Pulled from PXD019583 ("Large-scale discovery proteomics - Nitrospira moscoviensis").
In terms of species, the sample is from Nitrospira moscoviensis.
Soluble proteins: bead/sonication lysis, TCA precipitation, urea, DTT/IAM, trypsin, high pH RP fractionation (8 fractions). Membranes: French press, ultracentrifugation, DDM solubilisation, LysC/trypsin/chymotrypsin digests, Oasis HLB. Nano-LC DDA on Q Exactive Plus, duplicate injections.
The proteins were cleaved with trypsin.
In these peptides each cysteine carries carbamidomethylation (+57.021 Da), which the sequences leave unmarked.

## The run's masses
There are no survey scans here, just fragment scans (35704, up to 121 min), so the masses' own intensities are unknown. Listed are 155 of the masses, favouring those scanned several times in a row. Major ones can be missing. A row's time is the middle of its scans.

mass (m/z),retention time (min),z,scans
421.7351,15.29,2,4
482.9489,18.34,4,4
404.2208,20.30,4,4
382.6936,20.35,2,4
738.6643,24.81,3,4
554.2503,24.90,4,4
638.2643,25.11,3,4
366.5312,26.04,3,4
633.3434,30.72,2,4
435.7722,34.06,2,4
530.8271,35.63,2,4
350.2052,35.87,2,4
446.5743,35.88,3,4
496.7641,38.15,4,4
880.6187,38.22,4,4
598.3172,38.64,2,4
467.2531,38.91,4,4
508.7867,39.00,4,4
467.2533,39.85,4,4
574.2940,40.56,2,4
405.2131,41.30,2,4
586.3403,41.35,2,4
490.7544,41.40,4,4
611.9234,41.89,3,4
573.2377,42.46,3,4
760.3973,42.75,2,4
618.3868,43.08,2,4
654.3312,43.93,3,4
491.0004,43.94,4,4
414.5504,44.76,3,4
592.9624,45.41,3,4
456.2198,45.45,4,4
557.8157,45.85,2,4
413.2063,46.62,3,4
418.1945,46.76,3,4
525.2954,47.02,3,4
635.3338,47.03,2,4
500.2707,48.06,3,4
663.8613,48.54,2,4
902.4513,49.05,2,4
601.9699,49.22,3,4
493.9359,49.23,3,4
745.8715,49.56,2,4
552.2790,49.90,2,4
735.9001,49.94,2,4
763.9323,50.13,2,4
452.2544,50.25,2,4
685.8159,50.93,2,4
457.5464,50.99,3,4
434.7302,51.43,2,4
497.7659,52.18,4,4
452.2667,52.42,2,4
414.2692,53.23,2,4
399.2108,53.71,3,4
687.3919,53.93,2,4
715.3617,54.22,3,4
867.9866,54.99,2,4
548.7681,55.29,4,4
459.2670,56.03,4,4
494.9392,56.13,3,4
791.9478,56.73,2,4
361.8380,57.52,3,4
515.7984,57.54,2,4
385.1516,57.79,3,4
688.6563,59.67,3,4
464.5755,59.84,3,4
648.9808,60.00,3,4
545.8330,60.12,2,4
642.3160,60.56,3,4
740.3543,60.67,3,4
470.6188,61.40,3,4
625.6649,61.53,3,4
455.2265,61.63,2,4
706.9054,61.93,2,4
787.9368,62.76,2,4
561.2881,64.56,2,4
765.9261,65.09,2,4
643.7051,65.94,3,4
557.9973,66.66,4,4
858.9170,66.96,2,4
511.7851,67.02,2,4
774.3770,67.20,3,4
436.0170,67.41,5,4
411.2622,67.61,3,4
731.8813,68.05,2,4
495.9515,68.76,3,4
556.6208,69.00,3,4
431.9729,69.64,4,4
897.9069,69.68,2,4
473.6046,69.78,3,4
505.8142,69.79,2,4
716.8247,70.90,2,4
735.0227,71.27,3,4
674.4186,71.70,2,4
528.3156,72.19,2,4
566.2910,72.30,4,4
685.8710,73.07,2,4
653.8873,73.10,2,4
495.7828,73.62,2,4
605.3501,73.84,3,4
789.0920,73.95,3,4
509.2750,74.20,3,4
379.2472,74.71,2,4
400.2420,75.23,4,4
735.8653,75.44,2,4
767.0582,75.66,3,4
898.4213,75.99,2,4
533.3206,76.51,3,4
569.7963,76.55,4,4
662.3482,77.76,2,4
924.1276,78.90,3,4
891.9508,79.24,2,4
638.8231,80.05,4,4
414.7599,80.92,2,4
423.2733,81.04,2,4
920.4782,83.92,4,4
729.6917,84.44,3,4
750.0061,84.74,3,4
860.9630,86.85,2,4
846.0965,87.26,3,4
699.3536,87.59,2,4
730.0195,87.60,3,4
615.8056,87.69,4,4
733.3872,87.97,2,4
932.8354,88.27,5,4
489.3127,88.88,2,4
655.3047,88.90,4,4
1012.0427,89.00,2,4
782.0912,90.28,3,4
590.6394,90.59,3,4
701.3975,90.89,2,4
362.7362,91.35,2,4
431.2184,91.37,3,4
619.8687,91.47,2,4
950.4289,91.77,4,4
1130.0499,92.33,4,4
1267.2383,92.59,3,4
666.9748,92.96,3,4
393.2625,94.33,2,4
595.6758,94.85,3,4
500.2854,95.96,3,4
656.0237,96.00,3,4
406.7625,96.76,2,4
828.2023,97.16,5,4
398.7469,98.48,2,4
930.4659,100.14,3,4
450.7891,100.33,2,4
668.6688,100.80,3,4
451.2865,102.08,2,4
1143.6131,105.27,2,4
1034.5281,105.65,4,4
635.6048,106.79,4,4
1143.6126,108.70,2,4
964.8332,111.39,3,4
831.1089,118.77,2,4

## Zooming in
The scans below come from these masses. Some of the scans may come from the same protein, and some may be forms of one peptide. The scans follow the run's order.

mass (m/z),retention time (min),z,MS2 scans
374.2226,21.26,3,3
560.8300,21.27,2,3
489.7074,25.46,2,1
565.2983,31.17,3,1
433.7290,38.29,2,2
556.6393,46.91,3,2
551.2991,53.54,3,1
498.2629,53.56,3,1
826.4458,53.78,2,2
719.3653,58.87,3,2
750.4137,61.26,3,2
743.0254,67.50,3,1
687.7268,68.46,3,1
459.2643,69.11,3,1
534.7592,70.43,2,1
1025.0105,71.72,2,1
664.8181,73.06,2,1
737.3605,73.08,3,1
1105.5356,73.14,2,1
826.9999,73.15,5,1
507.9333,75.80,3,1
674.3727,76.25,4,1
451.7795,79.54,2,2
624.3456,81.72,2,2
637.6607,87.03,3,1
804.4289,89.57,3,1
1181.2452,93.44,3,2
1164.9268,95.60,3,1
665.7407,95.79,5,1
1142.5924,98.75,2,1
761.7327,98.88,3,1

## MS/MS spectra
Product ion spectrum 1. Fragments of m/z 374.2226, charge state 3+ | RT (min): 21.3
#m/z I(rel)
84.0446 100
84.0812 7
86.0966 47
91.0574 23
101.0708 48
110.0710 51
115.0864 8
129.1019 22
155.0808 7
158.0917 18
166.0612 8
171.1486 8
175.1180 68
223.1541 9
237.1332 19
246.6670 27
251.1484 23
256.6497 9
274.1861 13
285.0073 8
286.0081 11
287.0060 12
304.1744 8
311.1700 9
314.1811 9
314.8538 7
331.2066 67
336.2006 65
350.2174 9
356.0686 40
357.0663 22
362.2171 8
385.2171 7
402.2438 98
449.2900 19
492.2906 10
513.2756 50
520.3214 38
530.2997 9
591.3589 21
Explained peaks: {"y1 +R": 175.1180, "y2 +V": 274.1861, "y3 +G": 331.2066, "y4 +A": 402.2438, "y5 +Q": 530.2997, "b3 +VVH": 336.2006, "b5 +LA": 520.3214, "b6 +A": 591.3589, "y1-NH3": 158.0917, "y3-NH3": 314.1811, "y4-NH3": 385.2171, "y5-NH3": 513.2756, "a2": 171.1486, "internal-HL-CO": 223.1541, "internal-VH": 237.1332, "internal-HL": 251.1484, "internal-VHL": 350.2174, "Imm-Q-NH3": 84.0446, "Imm-L/I": 86.0966, "Imm-Q": 101.0708, "Imm-H": 110.0710}
Proposed peptides:
1. VVHLAAQAGVR | 99%
Protein: Putative 37.6 kDa protein in cld 5'region (NITMOv2_4523, A0A0K2GJV1)

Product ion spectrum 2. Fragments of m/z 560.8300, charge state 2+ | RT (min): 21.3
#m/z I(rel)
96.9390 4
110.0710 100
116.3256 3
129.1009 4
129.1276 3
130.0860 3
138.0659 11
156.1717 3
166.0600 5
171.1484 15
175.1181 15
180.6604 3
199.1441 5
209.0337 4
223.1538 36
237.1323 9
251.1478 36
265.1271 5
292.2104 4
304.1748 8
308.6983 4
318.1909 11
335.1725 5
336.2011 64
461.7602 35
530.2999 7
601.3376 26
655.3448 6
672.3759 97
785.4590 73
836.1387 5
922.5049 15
The same neutral mass as scan 1, at another charge and at about the same time. Shared peaks include that scan's b3, y1 and y5.
Explained peaks: {"y1 +R": 175.1181, "y5": 530.2999, "y6 +A": 601.3376, "y7 +A": 672.3759, "y8 +L": 785.4590, "y9++ +H": 461.7602, "b2 +VV": 199.1441, "b3 +H": 336.2011, "y7-NH3": 655.3448, "b3-H2O": 318.1909, "a2": 171.1484, "internal-HL-CO": 223.1538, "internal-VH": 237.1323, "internal-HL": 251.1478, "Imm-H": 110.0710}
Proposed peptides:
1. VVHLAAQAGVR | 99%
Protein: Putative 37.6 kDa protein in cld 5'region (NITMOv2_4523, A0A0K2GJV1)

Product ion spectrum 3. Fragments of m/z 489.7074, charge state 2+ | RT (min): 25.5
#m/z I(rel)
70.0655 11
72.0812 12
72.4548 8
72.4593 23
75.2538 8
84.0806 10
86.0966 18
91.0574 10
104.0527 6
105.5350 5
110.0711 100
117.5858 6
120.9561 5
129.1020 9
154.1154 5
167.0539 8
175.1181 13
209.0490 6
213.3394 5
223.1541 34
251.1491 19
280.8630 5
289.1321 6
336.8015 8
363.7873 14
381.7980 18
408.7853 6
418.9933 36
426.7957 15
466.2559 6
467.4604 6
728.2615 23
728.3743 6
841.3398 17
Explained peaks: {"y1 +R": 175.1181, "y5": 728.2615, "y6 +L": 841.3398, "b2 +HL": 251.1491, "y2-NH3": 289.1321, "a2": 223.1541, "Imm-L/I": 86.0966, "Imm-M": 104.0527, "Imm-H": 110.0711}
Proposed peptides:
1. HLCMMMR | 90%
Protein: GTP cyclohydrolase 1 (folE, A0A0K2GHX1)

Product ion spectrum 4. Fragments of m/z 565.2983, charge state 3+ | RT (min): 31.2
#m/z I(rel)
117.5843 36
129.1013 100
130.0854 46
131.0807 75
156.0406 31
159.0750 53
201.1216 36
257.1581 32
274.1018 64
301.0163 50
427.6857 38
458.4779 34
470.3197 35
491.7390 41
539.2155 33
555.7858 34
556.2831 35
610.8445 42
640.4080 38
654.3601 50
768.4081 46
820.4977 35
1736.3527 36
Explained peaks: {"y12++": 610.8445, "y13++ +S": 654.3601, "y15++ +DL": 768.4081, "b2 +SA": 159.0750, "b3 +D": 274.1018, "y1-H2O": 129.1013, "y1-NH3": 130.0854, "y2-H2O": 257.1581, "a2": 131.0807}
Proposed peptides:
1. SADLSPRPEPAGAGLQK | 90%
Protein: Uncharacterized protein (NITMOv2_4308, A0A0K2GII8)

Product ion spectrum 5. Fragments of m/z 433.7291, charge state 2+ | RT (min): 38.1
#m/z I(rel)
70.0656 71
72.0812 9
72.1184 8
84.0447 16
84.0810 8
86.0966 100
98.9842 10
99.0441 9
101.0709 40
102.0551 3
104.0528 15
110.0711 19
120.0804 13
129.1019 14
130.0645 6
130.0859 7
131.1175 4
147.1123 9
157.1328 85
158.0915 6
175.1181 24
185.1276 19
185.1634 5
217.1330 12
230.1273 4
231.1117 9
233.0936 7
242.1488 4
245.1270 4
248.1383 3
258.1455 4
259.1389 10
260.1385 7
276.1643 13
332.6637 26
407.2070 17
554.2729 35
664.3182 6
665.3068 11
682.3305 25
Explained peaks: {"y1 +R": 175.1181, "y2 +T": 276.1643, "y3 +M": 407.2070, "y4 +F": 554.2729, "y5 +Q": 682.3305, "b2 +AL": 185.1276, "y1-NH3": 158.0915, "y2-NH3": 259.1389, "y5-H2O": 664.3182, "y5-NH3": 665.3068, "y5-H2O++": 332.6637, "a2": 157.1328, "internal-MT": 233.0936, "internal-LQ": 242.1488, "Imm-Q-NH3": 84.0447, "Imm-L/I": 86.0966, "Imm-Q": 101.0709, "Imm-M": 104.0528, "Imm-F": 120.0804}
Proposed peptides:
1. ALQFMTR | 99%
Protein: GTP cyclohydrolase 1 (folE, A0A0K2GHX1)

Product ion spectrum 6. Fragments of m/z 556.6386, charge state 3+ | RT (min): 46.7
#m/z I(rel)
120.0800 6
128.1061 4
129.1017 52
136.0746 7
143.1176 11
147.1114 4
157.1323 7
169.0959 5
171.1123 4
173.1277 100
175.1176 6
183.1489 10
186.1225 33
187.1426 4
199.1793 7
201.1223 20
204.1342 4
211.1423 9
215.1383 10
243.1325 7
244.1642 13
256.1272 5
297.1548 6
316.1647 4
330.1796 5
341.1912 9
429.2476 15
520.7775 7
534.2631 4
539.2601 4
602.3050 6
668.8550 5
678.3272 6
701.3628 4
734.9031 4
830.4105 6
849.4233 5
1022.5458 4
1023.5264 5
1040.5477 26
Explained peaks: {"y1 +K": 147.1114, "y2 +G": 204.1342, "y3 +H": 341.1912, "y5 +FN": 602.3050, "y6 +V": 701.3628, "y7 +E": 830.4105, "y9 +PI": 1040.5477, "y9++": 520.7775, "b2 +SI": 201.1223, "y1-H2O": 129.1017, "y2-H2O": 186.1225, "y9-H2O": 1022.5458, "y9-NH3": 1023.5264, "y12-H2O++": 668.8550, "a2": 173.1277, "internal-PI-CO": 183.1489, "internal-PI": 211.1423, "internal-LE-CO": 215.1383, "internal-LE": 243.1325, "Imm-F": 120.0800}
Proposed peptides:
1. SILEGKPIEVFNHGK | 99%
Protein: Putative 37.6 kDa protein in cld 5'region (NITMOv2_4523, A0A0K2GJV1)

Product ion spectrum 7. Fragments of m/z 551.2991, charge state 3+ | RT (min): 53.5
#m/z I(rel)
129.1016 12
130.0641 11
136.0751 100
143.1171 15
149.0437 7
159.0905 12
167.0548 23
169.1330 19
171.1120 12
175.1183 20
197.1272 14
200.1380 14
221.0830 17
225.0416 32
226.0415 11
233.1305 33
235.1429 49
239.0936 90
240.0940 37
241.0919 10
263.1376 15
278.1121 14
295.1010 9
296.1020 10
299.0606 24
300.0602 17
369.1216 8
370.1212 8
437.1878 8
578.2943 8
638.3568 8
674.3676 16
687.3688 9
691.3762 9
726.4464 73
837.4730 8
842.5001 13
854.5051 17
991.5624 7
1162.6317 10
Explained peaks: {"y1 +R": 175.1183, "y6": 726.4464, "y7 +Q": 854.5051, "y8 +H": 991.5624, "y10 +GN": 1162.6317, "y11++ +I": 638.3568, "b2 +VY": 263.1376, "y7-NH3": 837.4730, "a2": 235.1429, "internal-GNHQ": 437.1878, "Imm-Y": 136.0751}
Proposed peptides:
1. VYNIGNHQPVELLR | 99%
Protein: Putative 37.6 kDa protein in cld 5'region (NITMOv2_4523, A0A0K2GJV1)

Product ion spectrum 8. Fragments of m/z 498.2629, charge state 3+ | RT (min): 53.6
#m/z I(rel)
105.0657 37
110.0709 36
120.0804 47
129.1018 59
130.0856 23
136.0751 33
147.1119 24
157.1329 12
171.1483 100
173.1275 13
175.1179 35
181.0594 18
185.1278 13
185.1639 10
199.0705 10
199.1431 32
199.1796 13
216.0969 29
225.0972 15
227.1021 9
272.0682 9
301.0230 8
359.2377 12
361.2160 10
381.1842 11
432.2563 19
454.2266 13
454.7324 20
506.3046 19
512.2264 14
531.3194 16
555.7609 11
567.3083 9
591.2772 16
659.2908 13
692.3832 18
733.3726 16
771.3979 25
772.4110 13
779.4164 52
Explained peaks: {"y1 +K": 147.1119, "y4 +GSY": 454.2266, "y5 +I": 567.3083, "y7 +GF": 771.3979, "y8++ +H": 454.7324, "y10++ +N[Deamidated]S": 555.7609, "y11++ +A": 591.2772, "b2 +VV": 199.1431, "y1-H2O": 129.1018, "y1-NH3": 130.0856, "a2": 171.1483, "internal-LA-CO": 157.1329, "internal-LA": 185.1278, "internal-SH": 225.0972, "Imm-H": 110.0709, "Imm-F": 120.0804, "Imm-Y": 136.0751}
Proposed peptides:
1. VVLAN[Deamidated]SHGFIGSYK | 95%
Protein: Peptidase U62 (pmbA, A0A0K2GA68)

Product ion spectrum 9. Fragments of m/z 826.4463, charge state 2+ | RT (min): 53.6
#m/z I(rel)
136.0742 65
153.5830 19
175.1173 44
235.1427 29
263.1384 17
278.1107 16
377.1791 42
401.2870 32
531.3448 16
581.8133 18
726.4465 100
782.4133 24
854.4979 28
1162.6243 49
Same neutral mass as scan 7, at another charge and at about the same time. Recurring here: scan 7's b2, y1, y6, y7 and y10.
Explained peaks: {"y1 +R": 175.1173, "y3 +LL": 401.2870, "y6 +PVE": 726.4465, "y7 +Q": 854.4979, "y10 +GNH": 1162.6243, "y10++": 581.8133, "b2 +VY": 263.1384, "b3 +N": 377.1791, "a2": 235.1427, "internal-YN": 278.1107, "Imm-Y": 136.0742}
Proposed peptides:
1. VYNIGNHQPVELLR | 99%
Protein: Putative 37.6 kDa protein in cld 5'region (NITMOv2_4523, A0A0K2GJV1)

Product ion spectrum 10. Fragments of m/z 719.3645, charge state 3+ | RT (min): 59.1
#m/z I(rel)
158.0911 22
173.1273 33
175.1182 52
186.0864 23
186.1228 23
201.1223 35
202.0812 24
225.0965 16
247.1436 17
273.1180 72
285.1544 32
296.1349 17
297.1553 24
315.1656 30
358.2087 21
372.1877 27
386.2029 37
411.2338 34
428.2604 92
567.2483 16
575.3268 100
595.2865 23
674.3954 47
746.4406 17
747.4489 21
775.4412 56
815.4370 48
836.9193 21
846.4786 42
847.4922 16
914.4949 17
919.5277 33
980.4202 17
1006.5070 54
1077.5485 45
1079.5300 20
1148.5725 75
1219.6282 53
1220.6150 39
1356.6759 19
Explained peaks: {"y1 +R": 175.1182, "y4 +PGV": 428.2604, "y5 +F": 575.3268, "y6 +V": 674.3954, "y7 +T": 775.4412, "y8 +A": 846.4786, "y9 +C": 1006.5070, "y10 +A": 1077.5485, "y11 +A": 1148.5725, "y12 +A": 1219.6282, "y13 +H": 1356.6759, "b2 +IS": 201.1223, "b3 +N": 315.1656, "b4 +A": 386.2029, "b11": 1079.5300, "y1-NH3": 158.0911, "y4-NH3": 411.2338, "b3-H2O": 297.1553, "a2": 173.1273, "a4": 358.2087, "internal-NA": 186.0864, "internal-SN": 202.0812, "internal-SH": 225.0965, "internal-VF": 247.1436, "internal-SNA": 273.1180, "internal-NAV": 285.1544, "internal-SHA": 296.1349, "internal-SNAV": 372.1877}
Proposed peptides:
1. ISNAVVESHAAACATVFPGVR | 99%
Protein: Divalent-cation tolerance protein CutA (Modular protein) (NITMOv2_4163, A0A0K2GHU8)

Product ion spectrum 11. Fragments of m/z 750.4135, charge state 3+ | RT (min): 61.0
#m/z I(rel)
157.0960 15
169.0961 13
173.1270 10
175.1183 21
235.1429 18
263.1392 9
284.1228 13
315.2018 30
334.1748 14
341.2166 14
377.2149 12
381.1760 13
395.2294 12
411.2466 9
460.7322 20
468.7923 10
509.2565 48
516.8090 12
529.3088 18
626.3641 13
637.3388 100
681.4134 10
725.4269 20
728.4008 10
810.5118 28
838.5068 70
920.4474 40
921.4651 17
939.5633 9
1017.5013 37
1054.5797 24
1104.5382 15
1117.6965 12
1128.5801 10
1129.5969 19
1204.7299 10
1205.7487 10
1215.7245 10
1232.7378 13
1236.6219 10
Explained peaks: {"y1 +R": 175.1183, "y3 +HV": 411.2466, "y5 +PE": 637.3388, "y8 +PAD": 920.4474, "y8++": 460.7322, "y9 +P": 1017.5013, "y9++": 509.2565, "y10 +S": 1104.5382, "b5": 626.3641, "b6 +V": 725.4269, "b7 +L": 838.5068, "b9++ +PP": 516.8090, "b11 +IS": 1232.7378, "b11-NH3": 1215.7245, "a7": 810.5118, "a11": 1204.7299, "internal-PA": 169.0961, "internal-PAD": 284.1228, "internal-PPAD": 381.1760, "internal-PPIS": 395.2294}
Proposed peptides:
1. LNRIEVLPPISPPADPEHVR | 99%
Protein: GTP cyclohydrolase 1 (folE, A0A0K2GHX1)

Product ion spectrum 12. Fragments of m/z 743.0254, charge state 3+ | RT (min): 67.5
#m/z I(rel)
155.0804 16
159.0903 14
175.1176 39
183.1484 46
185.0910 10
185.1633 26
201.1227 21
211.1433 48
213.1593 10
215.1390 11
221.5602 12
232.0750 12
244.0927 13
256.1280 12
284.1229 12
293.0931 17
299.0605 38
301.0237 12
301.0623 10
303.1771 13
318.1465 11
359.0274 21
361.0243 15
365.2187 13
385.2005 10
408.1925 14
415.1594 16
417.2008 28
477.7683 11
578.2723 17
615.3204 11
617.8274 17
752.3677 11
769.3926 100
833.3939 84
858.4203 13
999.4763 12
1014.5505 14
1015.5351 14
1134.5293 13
Explained peaks: {"y1 +R": 175.1176, "y2 +Q": 303.1771, "y5 +GAM[Oxidation]": 578.2723, "y8 +PGT": 833.3939, "y8++": 417.2008, "y11 +ATE": 1134.5293, "y6-CH4SO": 615.3204, "y8-CH4SO": 769.3926, "y8-CH4SO++": 385.2005, "y8-H2O++": 408.1925, "b3-H2O": 244.0927, "internal-PGT": 256.1280, "internal-EPG": 284.1229}
Proposed peptides:
1. SSSFSLSVSPIATEPGTGAM[Oxidation]QR with an M+1 precursor | 60%
Protein: Peptidase U62 (pmbA, A0A0K2GA68), if the peptide is right

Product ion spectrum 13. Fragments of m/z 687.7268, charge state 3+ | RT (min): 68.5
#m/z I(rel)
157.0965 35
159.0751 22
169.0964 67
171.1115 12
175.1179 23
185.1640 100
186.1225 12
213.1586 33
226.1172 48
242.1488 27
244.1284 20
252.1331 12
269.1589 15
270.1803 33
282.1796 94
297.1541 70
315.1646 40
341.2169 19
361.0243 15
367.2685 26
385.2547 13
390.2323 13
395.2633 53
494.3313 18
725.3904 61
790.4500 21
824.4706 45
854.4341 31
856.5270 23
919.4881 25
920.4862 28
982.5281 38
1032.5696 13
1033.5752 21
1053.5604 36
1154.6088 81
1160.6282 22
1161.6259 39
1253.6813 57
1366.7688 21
Explained peaks: {"y1 +R": 175.1179, "y3 +LP": 385.2547, "y6 +PNE": 725.3904, "y7 +E": 854.4341, "y8 +K": 982.5281, "y9 +A": 1053.5604, "y10 +T": 1154.6088, "y11 +V": 1253.6813, "y12 +L": 1366.7688, "y15++ +PAL": 824.4706, "b2 +GV": 157.0965, "b3 +S": 244.1284, "b4 +A": 315.1646, "b3-H2O": 226.1172, "b4-H2O": 297.1541, "internal-SA": 159.0751, "internal-PA": 169.0964, "internal-AV": 171.1115, "internal-LV-CO": 185.1640, "internal-LV": 213.1586, "internal-PAL": 282.1796, "internal-PALL": 395.2633, "internal-PALLV": 494.3313}
Proposed peptides:
1. GVSAVPALLVTAKEPNELPR | 99%
Protein: HEAT repeat domain-containing protein (NITMOv2_2409, A0A0K2GD76)

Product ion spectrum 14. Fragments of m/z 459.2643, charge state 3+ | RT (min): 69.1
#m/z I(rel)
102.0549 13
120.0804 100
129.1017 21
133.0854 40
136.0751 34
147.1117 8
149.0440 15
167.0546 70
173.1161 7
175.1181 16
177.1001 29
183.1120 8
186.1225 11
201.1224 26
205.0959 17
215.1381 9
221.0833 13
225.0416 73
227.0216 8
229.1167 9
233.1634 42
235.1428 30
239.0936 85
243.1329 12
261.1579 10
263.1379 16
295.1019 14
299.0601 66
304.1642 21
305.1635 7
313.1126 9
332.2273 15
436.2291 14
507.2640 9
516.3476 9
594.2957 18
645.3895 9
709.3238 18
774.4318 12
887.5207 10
Explained peaks: {"y1 +K": 147.1117, "y3 +GK": 332.2273, "y5 +AI": 516.3476, "y6 +E": 645.3895, "y7 +E": 774.4318, "y8 +L": 887.5207, "b2 +FI": 261.1579, "y1-H2O": 129.1017, "a2": 233.1634, "Imm-E": 102.0549, "Imm-F": 120.0804}
Proposed peptides:
1. FIEVLEEAIGKK | 99%
Protein: Putative 37.6 kDa protein in cld 5'region (NITMOv2_4523, A0A0K2GJV1)
Probably co-isolated: GFVYVVDSANFR/3 at m/z 458.56, with y1 175.1181, b2 205.0959, b3 304.1642, y3 436.2291, y4 507.2640, y5 594.2957, y6 709.3238

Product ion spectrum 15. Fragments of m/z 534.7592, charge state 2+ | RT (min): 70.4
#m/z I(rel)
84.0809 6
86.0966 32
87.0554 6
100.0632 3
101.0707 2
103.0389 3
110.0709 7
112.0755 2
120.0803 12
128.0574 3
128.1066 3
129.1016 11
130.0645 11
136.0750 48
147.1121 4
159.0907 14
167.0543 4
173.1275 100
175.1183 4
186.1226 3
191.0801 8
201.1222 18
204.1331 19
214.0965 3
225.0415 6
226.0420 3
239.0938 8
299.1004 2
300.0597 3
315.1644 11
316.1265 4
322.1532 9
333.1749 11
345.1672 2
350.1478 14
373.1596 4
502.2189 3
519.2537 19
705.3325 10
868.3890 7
Explained peaks: {"y1 +K": 147.1121, "y2 +G": 204.1331, "y3 +E": 333.1749, "y4 +W": 519.2537, "y5 +W": 705.3325, "y6 +Y": 868.3890, "b2 +SL": 201.1222, "y1-H2O": 129.1016, "y2-H2O": 186.1226, "y3-H2O": 315.1644, "a2": 173.1275, "internal-WE": 316.1265, "internal-YW-CO": 322.1532, "internal-YW": 350.1478, "Imm-K-NH3": 84.0809, "Imm-L/I": 86.0966, "Imm-Y": 136.0750, "Imm-W": 159.0907}
Proposed peptides:
1. SLYWWEGK | 99%
Protein: Divalent-cation tolerance protein CutA (Modular protein) (NITMOv2_4163, A0A0K2GHU8)

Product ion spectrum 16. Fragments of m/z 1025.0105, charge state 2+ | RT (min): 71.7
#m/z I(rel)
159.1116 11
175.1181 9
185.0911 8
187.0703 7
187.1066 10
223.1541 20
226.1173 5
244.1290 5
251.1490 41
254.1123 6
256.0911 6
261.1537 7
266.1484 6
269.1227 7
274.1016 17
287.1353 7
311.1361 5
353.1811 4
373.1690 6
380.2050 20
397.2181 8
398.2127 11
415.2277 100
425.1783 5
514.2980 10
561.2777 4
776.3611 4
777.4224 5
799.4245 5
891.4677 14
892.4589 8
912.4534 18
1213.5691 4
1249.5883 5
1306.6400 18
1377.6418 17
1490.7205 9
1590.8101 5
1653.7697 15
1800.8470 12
Explained peaks: {"y2 +NK": 261.1537, "y4 +PG": 415.2277, "y5 +V": 514.2980, "b2 +SV": 187.1066, "b3 +G": 244.1290, "b4 +E": 373.1690, "y4-H2O": 397.2181, "b3-H2O": 226.1173, "a2": 159.1116, "internal-GES-H2O": 256.0911, "internal-PGN": 269.1227, "internal-GES": 274.1016, "internal-NFY": 425.1783}
Proposed peptides:
1. SVGESPSVGPTNFYLVPGNK | 90%
Protein: Peptidase U62 (pmbA, A0A0K2GA68)

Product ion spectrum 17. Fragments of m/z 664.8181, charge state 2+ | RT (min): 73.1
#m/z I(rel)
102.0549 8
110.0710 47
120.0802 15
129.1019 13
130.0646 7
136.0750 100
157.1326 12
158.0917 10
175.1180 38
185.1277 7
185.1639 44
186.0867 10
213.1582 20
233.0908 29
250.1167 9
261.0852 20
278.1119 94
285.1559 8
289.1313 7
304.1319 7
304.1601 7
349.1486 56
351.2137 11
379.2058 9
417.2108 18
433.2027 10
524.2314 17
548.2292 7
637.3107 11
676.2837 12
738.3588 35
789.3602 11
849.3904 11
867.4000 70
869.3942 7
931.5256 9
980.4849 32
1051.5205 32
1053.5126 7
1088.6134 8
Explained peaks: {"y1 +R": 175.1180, "y4 +SMM": 524.2314, "y5 +L": 637.3107, "y6 +T": 738.3588, "y7 +E": 867.4000, "y8 +I": 980.4849, "y9 +A": 1051.5205, "b2 +YN": 278.1119, "b3 +A": 349.1486, "y1-NH3": 158.0917, "y2-NH3": 289.1313, "y7-H2O": 849.3904, "b2-NH3": 261.0852, "a2": 250.1167, "internal-AI-CO": 157.1326, "internal-AI": 185.1277, "internal-NA": 186.0867, "Imm-E": 102.0549, "Imm-Y": 136.0750}
Proposed peptides:
1. YNAIETLSMMR | 99%
Protein: HEAT repeat domain-containing protein (NITMOv2_2409, A0A0K2GD76)

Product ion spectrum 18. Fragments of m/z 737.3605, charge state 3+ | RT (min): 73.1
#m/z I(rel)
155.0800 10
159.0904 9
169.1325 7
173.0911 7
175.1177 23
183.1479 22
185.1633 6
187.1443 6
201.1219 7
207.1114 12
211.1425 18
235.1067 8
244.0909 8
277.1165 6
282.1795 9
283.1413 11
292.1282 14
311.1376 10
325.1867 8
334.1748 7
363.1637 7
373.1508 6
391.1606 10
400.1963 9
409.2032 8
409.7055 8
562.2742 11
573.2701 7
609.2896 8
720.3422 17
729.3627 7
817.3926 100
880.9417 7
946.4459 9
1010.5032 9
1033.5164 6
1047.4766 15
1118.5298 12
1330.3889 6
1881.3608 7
Explained peaks: {"y1 +R": 175.1177, "y5": 562.2742, "y7 +GT": 720.3422, "y8 +P": 817.3926, "y8++": 409.2032, "y9 +E": 946.4459, "y10 +T": 1047.4766, "y11 +A": 1118.5298, "b6": 609.2896, "y8-H2O++": 400.1963, "b3-H2O": 244.0909, "b4-H2O": 391.1606, "internal-PG": 155.0800, "internal-AT": 173.0911, "internal-PI-CO": 183.1479, "internal-SL": 201.1219, "internal-SF-CO": 207.1114, "internal-PI": 211.1425, "internal-SF": 235.1067, "internal-PIA": 282.1795, "y8++ isotope": 409.7055}
Proposed peptides:
1. SSSFSLSVSPIATEPGTGAMQR | 90%
Protein: Peptidase U62 (pmbA, A0A0K2GA68)

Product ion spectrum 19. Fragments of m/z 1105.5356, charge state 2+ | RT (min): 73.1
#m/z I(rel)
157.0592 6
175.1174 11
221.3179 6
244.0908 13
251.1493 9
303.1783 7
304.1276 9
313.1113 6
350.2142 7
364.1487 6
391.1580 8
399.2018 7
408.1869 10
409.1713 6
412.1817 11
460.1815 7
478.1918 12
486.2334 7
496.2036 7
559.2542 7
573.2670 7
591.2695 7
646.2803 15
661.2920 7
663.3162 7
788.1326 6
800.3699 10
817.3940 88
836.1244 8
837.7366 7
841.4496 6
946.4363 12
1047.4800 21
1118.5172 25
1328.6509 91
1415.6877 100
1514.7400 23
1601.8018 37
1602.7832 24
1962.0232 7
Same neutral mass as scan 18, in a different charge state and at about the same time. Recurring here: scan 18's y1, y8, y9, y10 and y11.
Explained peaks: {"y1 +R": 175.1174, "y2 +Q": 303.1783, "y6": 663.3162, "y8 +PG": 817.3940, "y9 +E": 946.4363, "y10 +T": 1047.4800, "y11 +A": 1118.5172, "y13 +PI": 1328.6509, "y14 +S": 1415.6877, "y15 +V": 1514.7400, "y16 +S": 1601.8018, "b4": 409.1713, "b5 +S": 496.2036, "y8-NH3": 800.3699, "b2-H2O": 157.0592, "b3-H2O": 244.0908, "b4-H2O": 391.1580, "b5-H2O": 478.1918, "b6-H2O": 591.2695}
Proposed peptides:
1. SSSFSLSVSPIATEPGTGAMQR | 99%
Protein: Peptidase U62 (pmbA, A0A0K2GA68)

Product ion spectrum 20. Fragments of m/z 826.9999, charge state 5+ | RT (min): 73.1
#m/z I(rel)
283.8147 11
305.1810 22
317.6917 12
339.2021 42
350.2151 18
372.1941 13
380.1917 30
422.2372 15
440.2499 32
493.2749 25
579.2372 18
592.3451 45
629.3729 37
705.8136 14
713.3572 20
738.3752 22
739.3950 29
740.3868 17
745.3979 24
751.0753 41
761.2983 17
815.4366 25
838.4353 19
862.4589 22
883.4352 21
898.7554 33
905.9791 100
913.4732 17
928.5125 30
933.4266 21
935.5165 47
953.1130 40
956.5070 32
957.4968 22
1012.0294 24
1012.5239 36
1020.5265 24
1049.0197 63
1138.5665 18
Explained peaks: {"y3 +ASK": 305.1810, "y7": 739.3950, "y9 +PV": 935.5165, "y19++": 1049.0197, "y25+++": 898.7554, "y26+++ +Y": 953.1130, "b3 +IEH": 380.1917, "b4 +L": 493.2749, "b5 +V": 592.3451, "b8 +YAS": 913.4732, "internal-HLV": 350.2151}
Proposed peptides:
1. IEHLVYASSSSVYGGNTHMPFSIHDNVDHPVSLYAASK with an M+1 precursor | 85%
Protein: Putative 37.6 kDa protein in cld 5'region (NITMOv2_4523, A0A0K2GJV1)

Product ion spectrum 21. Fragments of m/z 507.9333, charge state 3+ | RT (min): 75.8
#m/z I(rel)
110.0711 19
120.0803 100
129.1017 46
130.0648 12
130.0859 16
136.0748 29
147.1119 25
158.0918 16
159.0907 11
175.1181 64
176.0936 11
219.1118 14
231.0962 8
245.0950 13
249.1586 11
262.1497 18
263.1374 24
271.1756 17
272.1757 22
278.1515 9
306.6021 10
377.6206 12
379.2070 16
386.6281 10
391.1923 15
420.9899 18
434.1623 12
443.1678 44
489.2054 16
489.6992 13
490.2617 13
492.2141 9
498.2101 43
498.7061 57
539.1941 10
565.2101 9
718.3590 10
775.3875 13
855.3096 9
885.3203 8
Explained peaks: {"y1 +R": 175.1181, "y2 +S": 262.1497, "y3 +E": 391.1923, "y4 +V": 490.2617, "y6 +DI": 718.3590, "y7 +G": 775.3875, "y1-NH3": 158.0918, "Imm-F": 120.0803}
Proposed peptides:
1. IGSGTALFGDIVESR | 90%
Protein: Uncharacterized protein (NITMOv2_4308, A0A0K2GII8)

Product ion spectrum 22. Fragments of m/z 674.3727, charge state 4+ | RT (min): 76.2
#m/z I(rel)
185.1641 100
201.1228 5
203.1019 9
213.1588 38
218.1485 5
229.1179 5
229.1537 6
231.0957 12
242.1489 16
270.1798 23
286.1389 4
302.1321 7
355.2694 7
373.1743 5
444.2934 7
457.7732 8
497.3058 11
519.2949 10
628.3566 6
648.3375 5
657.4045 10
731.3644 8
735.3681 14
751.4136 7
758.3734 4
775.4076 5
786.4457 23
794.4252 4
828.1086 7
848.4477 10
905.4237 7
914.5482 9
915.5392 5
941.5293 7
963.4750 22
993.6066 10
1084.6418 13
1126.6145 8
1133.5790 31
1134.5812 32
Explained peaks: no assignments
Proposed peptides: not identified

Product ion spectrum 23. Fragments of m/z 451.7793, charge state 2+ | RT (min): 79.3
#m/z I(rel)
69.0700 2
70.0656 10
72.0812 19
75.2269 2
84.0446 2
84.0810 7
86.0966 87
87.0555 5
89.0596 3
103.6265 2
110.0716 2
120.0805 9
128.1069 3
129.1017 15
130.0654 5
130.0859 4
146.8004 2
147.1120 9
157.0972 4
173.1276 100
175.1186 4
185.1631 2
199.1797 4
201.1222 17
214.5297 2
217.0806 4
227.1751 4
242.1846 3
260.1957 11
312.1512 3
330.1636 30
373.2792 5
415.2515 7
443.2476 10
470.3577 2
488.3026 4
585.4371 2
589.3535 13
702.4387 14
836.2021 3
Explained peaks: {"y1 +K": 147.1120, "y2 +L": 260.1957, "y3 +L": 373.2792, "y4 +D": 488.3026, "y5 +T": 589.3535, "y6 +I": 702.4387, "b2 +SL": 201.1222, "b4 +IT": 415.2515, "y1-H2O": 129.1017, "y1-NH3": 130.0859, "y2-H2O": 242.1846, "a2": 173.1276, "internal-LI-CO": 199.1797, "internal-TD": 217.0806, "internal-LI": 227.1751, "internal-ITD-H2O": 312.1512, "internal-ITD": 330.1636, "internal-LITD": 443.2476, "Imm-K-NH3": 84.0810, "Imm-L/I": 86.0966}
Proposed peptides:
1. SLITDLLK | 99%
Protein: GTP cyclohydrolase 1 (folE, A0A0K2GHX1)

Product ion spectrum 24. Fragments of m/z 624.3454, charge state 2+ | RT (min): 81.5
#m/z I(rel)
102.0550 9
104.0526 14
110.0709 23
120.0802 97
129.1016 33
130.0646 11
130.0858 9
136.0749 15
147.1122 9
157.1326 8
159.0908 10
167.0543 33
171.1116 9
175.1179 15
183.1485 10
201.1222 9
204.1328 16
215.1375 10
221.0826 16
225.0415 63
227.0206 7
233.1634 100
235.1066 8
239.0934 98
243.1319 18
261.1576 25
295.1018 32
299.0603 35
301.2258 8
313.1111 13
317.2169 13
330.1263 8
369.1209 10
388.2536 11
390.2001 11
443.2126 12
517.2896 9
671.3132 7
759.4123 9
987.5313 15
Relative to scan 14, the neutral mass is about 128.09 Da lighter. Recurring here: that scan's b2 and y1. Moved by the same mass: that scan's y3 to 204.1328 (y2 here), y5 to 388.2536 (y4 here), y6 to 517.2896 (y5 here).
Explained peaks: {"y1 +K": 147.1122, "y2 +G": 204.1328, "y3 +I": 317.2169, "y4 +A": 388.2536, "y5 +E": 517.2896, "y9": 987.5313, "b2 +FI": 261.1576, "b3 +E": 390.2001, "y1-H2O": 129.1016, "y1-NH3": 130.0858, "a2": 233.1634, "internal-EEA": 330.1263, "internal-LEEA": 443.2126, "Imm-E": 102.0550, "Imm-F": 120.0802}
Proposed peptides:
1. FIEVLEEAIGK | 99%
Protein: Putative 37.6 kDa protein in cld 5'region (NITMOv2_4523, A0A0K2GJV1)

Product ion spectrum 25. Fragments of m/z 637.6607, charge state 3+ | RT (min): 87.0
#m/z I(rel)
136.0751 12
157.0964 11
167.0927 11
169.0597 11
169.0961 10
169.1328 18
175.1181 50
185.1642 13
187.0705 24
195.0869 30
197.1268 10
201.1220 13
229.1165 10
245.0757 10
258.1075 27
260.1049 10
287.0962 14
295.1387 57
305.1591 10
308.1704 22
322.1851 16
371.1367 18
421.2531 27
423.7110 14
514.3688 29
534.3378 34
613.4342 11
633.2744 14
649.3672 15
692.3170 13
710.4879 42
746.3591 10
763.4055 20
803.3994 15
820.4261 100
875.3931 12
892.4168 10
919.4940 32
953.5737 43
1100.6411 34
Explained peaks: {"y1 +R": 175.1181, "y2 +F": 322.1851, "y3 +V": 421.2531, "y4 +L": 534.3378, "y5 +D": 649.3672, "y6 +N": 763.4055, "y7 +G": 820.4261, "y8 +V": 919.4940, "b2 +QM": 260.1049, "b7": 892.4168, "y2-NH3": 305.1591, "y7-NH3": 803.3994, "b7-NH3": 875.3931, "internal-VG": 157.0964, "internal-DI-CO": 201.1220, "internal-DI": 229.1165, "internal-GND": 287.0962}
Proposed peptides:
1. QMFKDIEVVGNDLVFR with an M+1 precursor | 99%
Protein: Peptidase U62 (pmbA, A0A0K2GA68)

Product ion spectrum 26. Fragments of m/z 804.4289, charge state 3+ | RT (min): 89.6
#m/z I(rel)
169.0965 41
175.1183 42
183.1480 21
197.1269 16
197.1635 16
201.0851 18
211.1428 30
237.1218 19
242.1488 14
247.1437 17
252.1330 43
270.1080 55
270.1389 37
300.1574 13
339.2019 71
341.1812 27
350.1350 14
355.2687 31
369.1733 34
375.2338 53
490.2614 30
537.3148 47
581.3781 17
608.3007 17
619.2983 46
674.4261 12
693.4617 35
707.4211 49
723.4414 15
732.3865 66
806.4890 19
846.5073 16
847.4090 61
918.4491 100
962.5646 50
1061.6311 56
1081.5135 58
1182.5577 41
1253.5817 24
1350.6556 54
Explained peaks: {"y1 +R": 175.1183, "y3 +LS": 375.2338, "y4 +D": 490.2614, "y5 +E": 619.2983, "y6 +I": 732.3865, "y7 +D": 847.4090, "y8 +A": 918.4491, "y9 +Y": 1081.5135, "y10 +T": 1182.5577, "y12 +PA": 1350.6556, "b3 +KLL": 355.2687, "b6 +PLQ": 693.4617, "b9 +PGD": 962.5646, "b10 +V": 1061.6311, "y4-NH3++": 237.1218, "internal-PA": 169.0965, "internal-LP-CO": 183.1480, "internal-VP": 197.1269, "internal-LP": 211.1428, "internal-LQ": 242.1488, "internal-PGD": 270.1080, "internal-PLQ": 339.2019, "internal-YAD": 350.1350, "internal-PGDV": 369.1733, "internal-PLQPGD": 608.3007}
Proposed peptides:
1. KLLPLQPGDVPATYADIEDLSR | 99%
Protein: Putative 37.6 kDa protein in cld 5'region (NITMOv2_4523, A0A0K2GJV1)

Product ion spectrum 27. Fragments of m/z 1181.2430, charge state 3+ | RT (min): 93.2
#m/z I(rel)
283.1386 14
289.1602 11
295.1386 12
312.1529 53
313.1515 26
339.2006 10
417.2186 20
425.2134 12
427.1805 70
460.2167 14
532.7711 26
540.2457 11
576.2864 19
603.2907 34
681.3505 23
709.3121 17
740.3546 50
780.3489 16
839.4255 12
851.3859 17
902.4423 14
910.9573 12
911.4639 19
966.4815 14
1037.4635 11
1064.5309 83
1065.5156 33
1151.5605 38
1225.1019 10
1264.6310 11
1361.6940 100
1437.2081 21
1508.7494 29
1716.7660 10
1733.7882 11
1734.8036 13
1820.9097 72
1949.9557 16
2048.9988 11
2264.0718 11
Explained peaks: {"y2 +NR": 289.1602, "y3 +Q": 417.2186, "y4 +W": 603.2907, "y5 +H": 740.3546, "y6 +V": 839.4255, "y8 +PQ": 1064.5309, "y8++": 532.7711, "y9 +S": 1151.5605, "y9++": 576.2864, "y10 +L": 1264.6310, "y11 +P": 1361.6940, "y11++": 681.3505, "y12 +F": 1508.7494, "y15 +PSQ": 1820.9097, "y15++": 910.9573, "y20++": 1225.1019, "y25++": 1437.2081, "b4": 339.2006, "y15-NH3++": 902.4423, "y16-NH3++": 966.4815, "internal-PNA": 283.1386, "internal-QPS-H2O": 295.1386, "internal-PVD": 312.1529, "internal-QPS": 313.1515, "internal-PNAAA": 425.2134, "internal-PVDD": 427.1805, "internal-PSQF": 460.2167, "y15++ isotope": 911.4639}
Proposed peptides:
1. GALPVDDPNAAAWSQVQPSQFPLSPQVHWQNR with an M+1 precursor | 80%
2. GALPVDDPN[Deamidated]AAAWSQVQPSQFPLSPQVHWQNR | 5%
Protein: Putative nitrite oxidoreductase, membrane subunit (NITMOv2_0740, A0A0K2G877)

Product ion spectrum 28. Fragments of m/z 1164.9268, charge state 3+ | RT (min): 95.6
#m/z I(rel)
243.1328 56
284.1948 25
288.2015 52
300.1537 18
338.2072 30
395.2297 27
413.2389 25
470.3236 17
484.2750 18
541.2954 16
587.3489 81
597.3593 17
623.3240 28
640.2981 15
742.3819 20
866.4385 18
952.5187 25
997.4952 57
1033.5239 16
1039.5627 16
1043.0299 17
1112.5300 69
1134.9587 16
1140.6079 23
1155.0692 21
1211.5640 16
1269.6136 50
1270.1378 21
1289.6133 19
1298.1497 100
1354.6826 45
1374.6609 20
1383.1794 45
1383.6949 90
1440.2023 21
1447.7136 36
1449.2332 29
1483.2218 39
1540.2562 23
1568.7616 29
Explained peaks: {"y2 +IR": 288.2015, "y5 +AVE": 587.3489, "y9": 997.4952, "y10 +D": 1112.5300, "y19++": 1043.0299, "y24++": 1269.6136, "y26++ +IG": 1354.6826, "y27++ +G": 1383.1794, "y28++ +E": 1447.7136, "y29++ +A": 1483.2218, "b2 +EL": 243.1328, "b4 +LG": 413.2389, "b6 +LA": 597.3593, "b26++": 1298.1497, "y7-NH3": 742.3819, "y22-NH3++": 1155.0692, "y25-NH3++": 1289.6133, "y27-NH3++": 1374.6609, "b3-H2O": 338.2072, "b4-H2O": 395.2297, "internal-LLG": 284.1948, "internal-EGI": 300.1537}
Proposed peptides:
1. ELLGLAEGIGPDGALLVRPSSAFDDTHGDAVEIR with an M+2 precursor | 90%
Protein: biotin--[biotin carboxyl-carrier protein] ligase (NITMOv2_2473, A0A0K2GD54)

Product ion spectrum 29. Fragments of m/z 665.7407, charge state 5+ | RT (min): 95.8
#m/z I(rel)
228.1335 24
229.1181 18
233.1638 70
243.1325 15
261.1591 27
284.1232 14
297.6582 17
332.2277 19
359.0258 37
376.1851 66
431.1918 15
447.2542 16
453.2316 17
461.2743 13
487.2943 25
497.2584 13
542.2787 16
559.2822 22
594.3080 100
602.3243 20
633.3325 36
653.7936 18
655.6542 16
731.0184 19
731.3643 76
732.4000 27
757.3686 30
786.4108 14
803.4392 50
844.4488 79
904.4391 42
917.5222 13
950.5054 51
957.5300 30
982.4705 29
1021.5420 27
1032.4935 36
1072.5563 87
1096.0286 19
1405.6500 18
Explained peaks: {"y3 +GKK": 332.2277, "y4 +D": 447.2542, "y5 +W": 633.3325, "y6 +V": 732.4000, "y7 +A": 803.4392, "y8 +F": 950.5054, "y9 +A": 1021.5420, "b12++": 653.7936, "b13 +V": 1405.6500, "b18++": 982.4705, "b20++ +IN": 1096.0286, "b20+++": 731.0184, "y7-NH3": 786.4108, "internal-PGE": 284.1232, "internal-PGEF": 431.1918}
Proposed peptides:
1. PLTTDHPEADTQVKPGEFINIAFAVWDGKK | 90%
Protein: Putative nitrite oxidoreductase, membrane subunit (NITMOv2_0740, A0A0K2G877)

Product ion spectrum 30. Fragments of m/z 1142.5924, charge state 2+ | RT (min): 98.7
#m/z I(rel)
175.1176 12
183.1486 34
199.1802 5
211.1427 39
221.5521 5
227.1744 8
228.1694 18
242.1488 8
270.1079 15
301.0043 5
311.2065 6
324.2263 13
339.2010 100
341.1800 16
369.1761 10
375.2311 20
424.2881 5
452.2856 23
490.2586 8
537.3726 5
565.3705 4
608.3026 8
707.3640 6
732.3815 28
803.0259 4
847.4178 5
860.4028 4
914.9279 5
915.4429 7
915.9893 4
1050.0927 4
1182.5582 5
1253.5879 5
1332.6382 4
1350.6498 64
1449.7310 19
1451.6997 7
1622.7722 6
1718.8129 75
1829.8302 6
Explained peaks: {"y1 +R": 175.1176, "y3 +LS": 375.2311, "y4 +D": 490.2586, "y6 +IE": 732.3815, "y7 +D": 847.4178, "y10 +TYA": 1182.5582, "y11 +A": 1253.5879, "y12 +P": 1350.6498, "y13 +V": 1449.7310, "y16 +PGD": 1718.8129, "b2 +LL": 227.1744, "b3 +P": 324.2263, "b5 +LQ": 565.3705, "y12-H2O": 1332.6382, "y17-NH3": 1829.8302, "y17-H2O++": 914.9279, "y17-NH3++": 915.4429, "a2": 199.1802, "a5": 537.3726, "internal-LP-CO": 183.1486, "internal-LP": 211.1427, "internal-LQ": 242.1488, "internal-PGD": 270.1079, "internal-PLQ": 339.2010, "internal-PGDV": 369.1761, "internal-LPLQ": 452.2856, "internal-PLQPGD": 608.3026}
Proposed peptides:
1. LLPLQPGDVPATYADIEDLSR with an M+1 precursor | 99%
Protein: Putative 37.6 kDa protein in cld 5'region (NITMOv2_4523, A0A0K2GJV1)

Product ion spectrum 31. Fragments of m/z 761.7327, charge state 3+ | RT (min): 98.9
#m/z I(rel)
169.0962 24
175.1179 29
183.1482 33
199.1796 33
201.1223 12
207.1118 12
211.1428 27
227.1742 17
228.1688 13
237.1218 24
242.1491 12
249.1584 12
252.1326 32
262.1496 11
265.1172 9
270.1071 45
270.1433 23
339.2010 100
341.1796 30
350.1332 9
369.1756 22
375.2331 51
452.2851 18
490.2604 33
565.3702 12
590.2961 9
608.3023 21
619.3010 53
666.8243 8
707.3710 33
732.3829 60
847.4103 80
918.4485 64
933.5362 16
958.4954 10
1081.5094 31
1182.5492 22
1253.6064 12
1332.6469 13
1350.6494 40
Compared with scan 26, this peptide measures about 128.09 Da lighter. Recurring here: that scan's y4, y5, y6, y7, y8, y9, y10 and y12. Shifted by that mass: that scan's b3 to 227.1742 (b2 here), b6 to 565.3702 (b5 here), b10 to 933.5362 (b9 here).
Explained peaks: {"y1 +R": 175.1179, "y2 +S": 262.1496, "y3 +L": 375.2331, "y4 +D": 490.2604, "y5 +E": 619.3010, "y6 +I": 732.3829, "y7 +D": 847.4103, "y8 +A": 918.4485, "y9 +Y": 1081.5094, "y10 +T": 1182.5492, "y12 +PA": 1350.6494, "b2 +LL": 227.1742, "b5 +PLQ": 565.3702, "b9": 933.5362, "y4-NH3++": 237.1218, "y12-H2O": 1332.6469, "y12-H2O++": 666.8243, "a2": 199.1796, "internal-PA": 169.0962, "internal-LP-CO": 183.1482, "internal-LS": 201.1223, "internal-LP": 211.1428, "internal-LQ": 242.1491, "internal-PAT-H2O": 252.1326, "internal-TY": 265.1172, "internal-PGD": 270.1071, "internal-PAT": 270.1433, "internal-PLQ": 339.2010, "internal-YAD": 350.1332, "internal-PGDV": 369.1756, "internal-LPLQ": 452.2851, "internal-PLQPGD": 608.3023}
Proposed peptides:
1. LLPLQPGDVPATYADIEDLSR | 99%
Protein: Putative 37.6 kDa protein in cld 5'region (NITMOv2_4523, A0A0K2GJV1)

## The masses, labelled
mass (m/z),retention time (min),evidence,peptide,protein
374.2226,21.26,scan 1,VVHLAAQAGVR,Putative 37.6 kDa protein in cld 5'region (A0A0K2GJV1)
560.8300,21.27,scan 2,VVHLAAQAGVR,Putative 37.6 kDa protein in cld 5'region (A0A0K2GJV1)
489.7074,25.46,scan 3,HLCMMMR,folE
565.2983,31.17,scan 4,SADLSPRPEPAGAGLQK,Uncharacterized protein (A0A0K2GII8)
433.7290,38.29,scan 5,ALQFMTR,folE
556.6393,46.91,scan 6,SILEGKPIEVFNHGK,Putative 37.6 kDa protein in cld 5'region (A0A0K2GJV1)
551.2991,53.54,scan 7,VYNIGNHQPVELLR,Putative 37.6 kDa protein in cld 5'region (A0A0K2GJV1)
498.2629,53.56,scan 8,VVLAN[Deamidated]SHGFIGSYK,pmbA
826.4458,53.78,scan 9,VYNIGNHQPVELLR,Putative 37.6 kDa protein in cld 5'region (A0A0K2GJV1)
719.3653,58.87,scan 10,ISNAVVESHAAACATVFPGVR,Divalent-cation tolerance protein CutA (Modular protein) (A0A0K2GHU8)
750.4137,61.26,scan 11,LNRIEVLPPISPPADPEHVR,folE
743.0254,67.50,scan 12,SSSFSLSVSPIATEPGTGAM[Oxidation]QR with an M+1 precursor (uncertain),"pmbA, if the peptide is right"
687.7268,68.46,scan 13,GVSAVPALLVTAKEPNELPR,HEAT repeat domain-containing protein (A0A0K2GD76)
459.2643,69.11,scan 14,FIEVLEEAIGKK,Putative 37.6 kDa protein in cld 5'region (A0A0K2GJV1)
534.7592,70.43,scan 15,SLYWWEGK,Divalent-cation tolerance protein CutA (Modular protein) (A0A0K2GHU8)
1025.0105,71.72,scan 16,SVGESPSVGPTNFYLVPGNK,pmbA
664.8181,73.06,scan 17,YNAIETLSMMR,HEAT repeat domain-containing protein (A0A0K2GD76)
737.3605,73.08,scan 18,SSSFSLSVSPIATEPGTGAMQR,pmbA
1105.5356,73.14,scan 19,SSSFSLSVSPIATEPGTGAMQR,pmbA
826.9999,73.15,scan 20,IEHLVYASSSSVYGGNTHMPFSIHDNVDHPVSLYAASK with an M+1 precursor,Putative 37.6 kDa protein in cld 5'region (A0A0K2GJV1)
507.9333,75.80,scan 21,IGSGTALFGDIVESR,Uncharacterized protein (A0A0K2GII8)
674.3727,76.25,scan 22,unlabelled,-
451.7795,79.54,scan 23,SLITDLLK,folE
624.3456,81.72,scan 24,FIEVLEEAIGK,Putative 37.6 kDa protein in cld 5'region (A0A0K2GJV1)
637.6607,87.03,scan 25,QMFKDIEVVGNDLVFR with an M+1 precursor,pmbA
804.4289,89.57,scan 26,KLLPLQPGDVPATYADIEDLSR,Putative 37.6 kDa protein in cld 5'region (A0A0K2GJV1)
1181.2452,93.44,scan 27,GALPVDDPNAAAWSQVQPSQFPLSPQVHWQNR with an M+1 precursor (modification uncertain),"Putative nitrite oxidoreductase, membrane subunit (A0A0K2G877)"
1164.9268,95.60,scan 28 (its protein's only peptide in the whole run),ELLGLAEGIGPDGALLVRPSSAFDDTHGDAVEIR with an M+2 precursor,biotin--[biotin carboxyl-carrier protein] ligase (A0A0K2GD54) (rests on one peptide)
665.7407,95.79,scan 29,PLTTDHPEADTQVKPGEFINIAFAVWDGKK,"Putative nitrite oxidoreductase, membrane subunit (A0A0K2G877)"
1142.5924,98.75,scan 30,LLPLQPGDVPATYADIEDLSR with an M+1 precursor,Putative 37.6 kDa protein in cld 5'region (A0A0K2GJV1)
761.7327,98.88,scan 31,LLPLQPGDVPATYADIEDLSR,Putative 37.6 kDa protein in cld 5'region (A0A0K2GJV1)

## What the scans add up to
- Scans 1, 2, 6, 7, 9, 14, 20, 24, 26, 30 and 31: 8 peptides of Putative 37.6 kDa protein in cld 5'region (NITMOv2_4523, A0A0K2GJV1). These scans cover residues 85-95, 124-161, 204-218, 263-288 and 292-313 of its 340 residues.
- Scans 3, 5, 11 and 23: 4 peptides of GTP cyclohydrolase 1 (folE, A0A0K2GHX1). These scans cover residues 12-39, 60-66 and 169-175 of its 216 residues.
- Scans 4 and 21: 2 peptides of Uncharacterized protein (NITMOv2_4308, A0A0K2GII8). These scans cover residues 10-26 and 156-170 of its 177 residues.
- Scans 8, 16, 18, 19 and 25: 4 peptides of Peptidase U62 (pmbA, A0A0K2GA68). These scans cover residues 170-205, 350-369 and 428-443 of its 461 residues. Scan 12 may belong here too.
- Scans 10 and 15: 2 peptides of Divalent-cation tolerance protein CutA (Modular protein) (NITMOv2_4163, A0A0K2GHU8). These scans cover residues 51-79 of its 140 residues.
- Scans 13 and 17: 2 peptides of HEAT repeat domain-containing protein (NITMOv2_2409, A0A0K2GD76). These scans cover residues 112-142 of its 264 residues.
- Scans 27 and 29: 2 peptides of Putative nitrite oxidoreductase, membrane subunit (NITMOv2_0740, A0A0K2G877). These scans cover residues 47-78 and 191-220 of its 279 residues.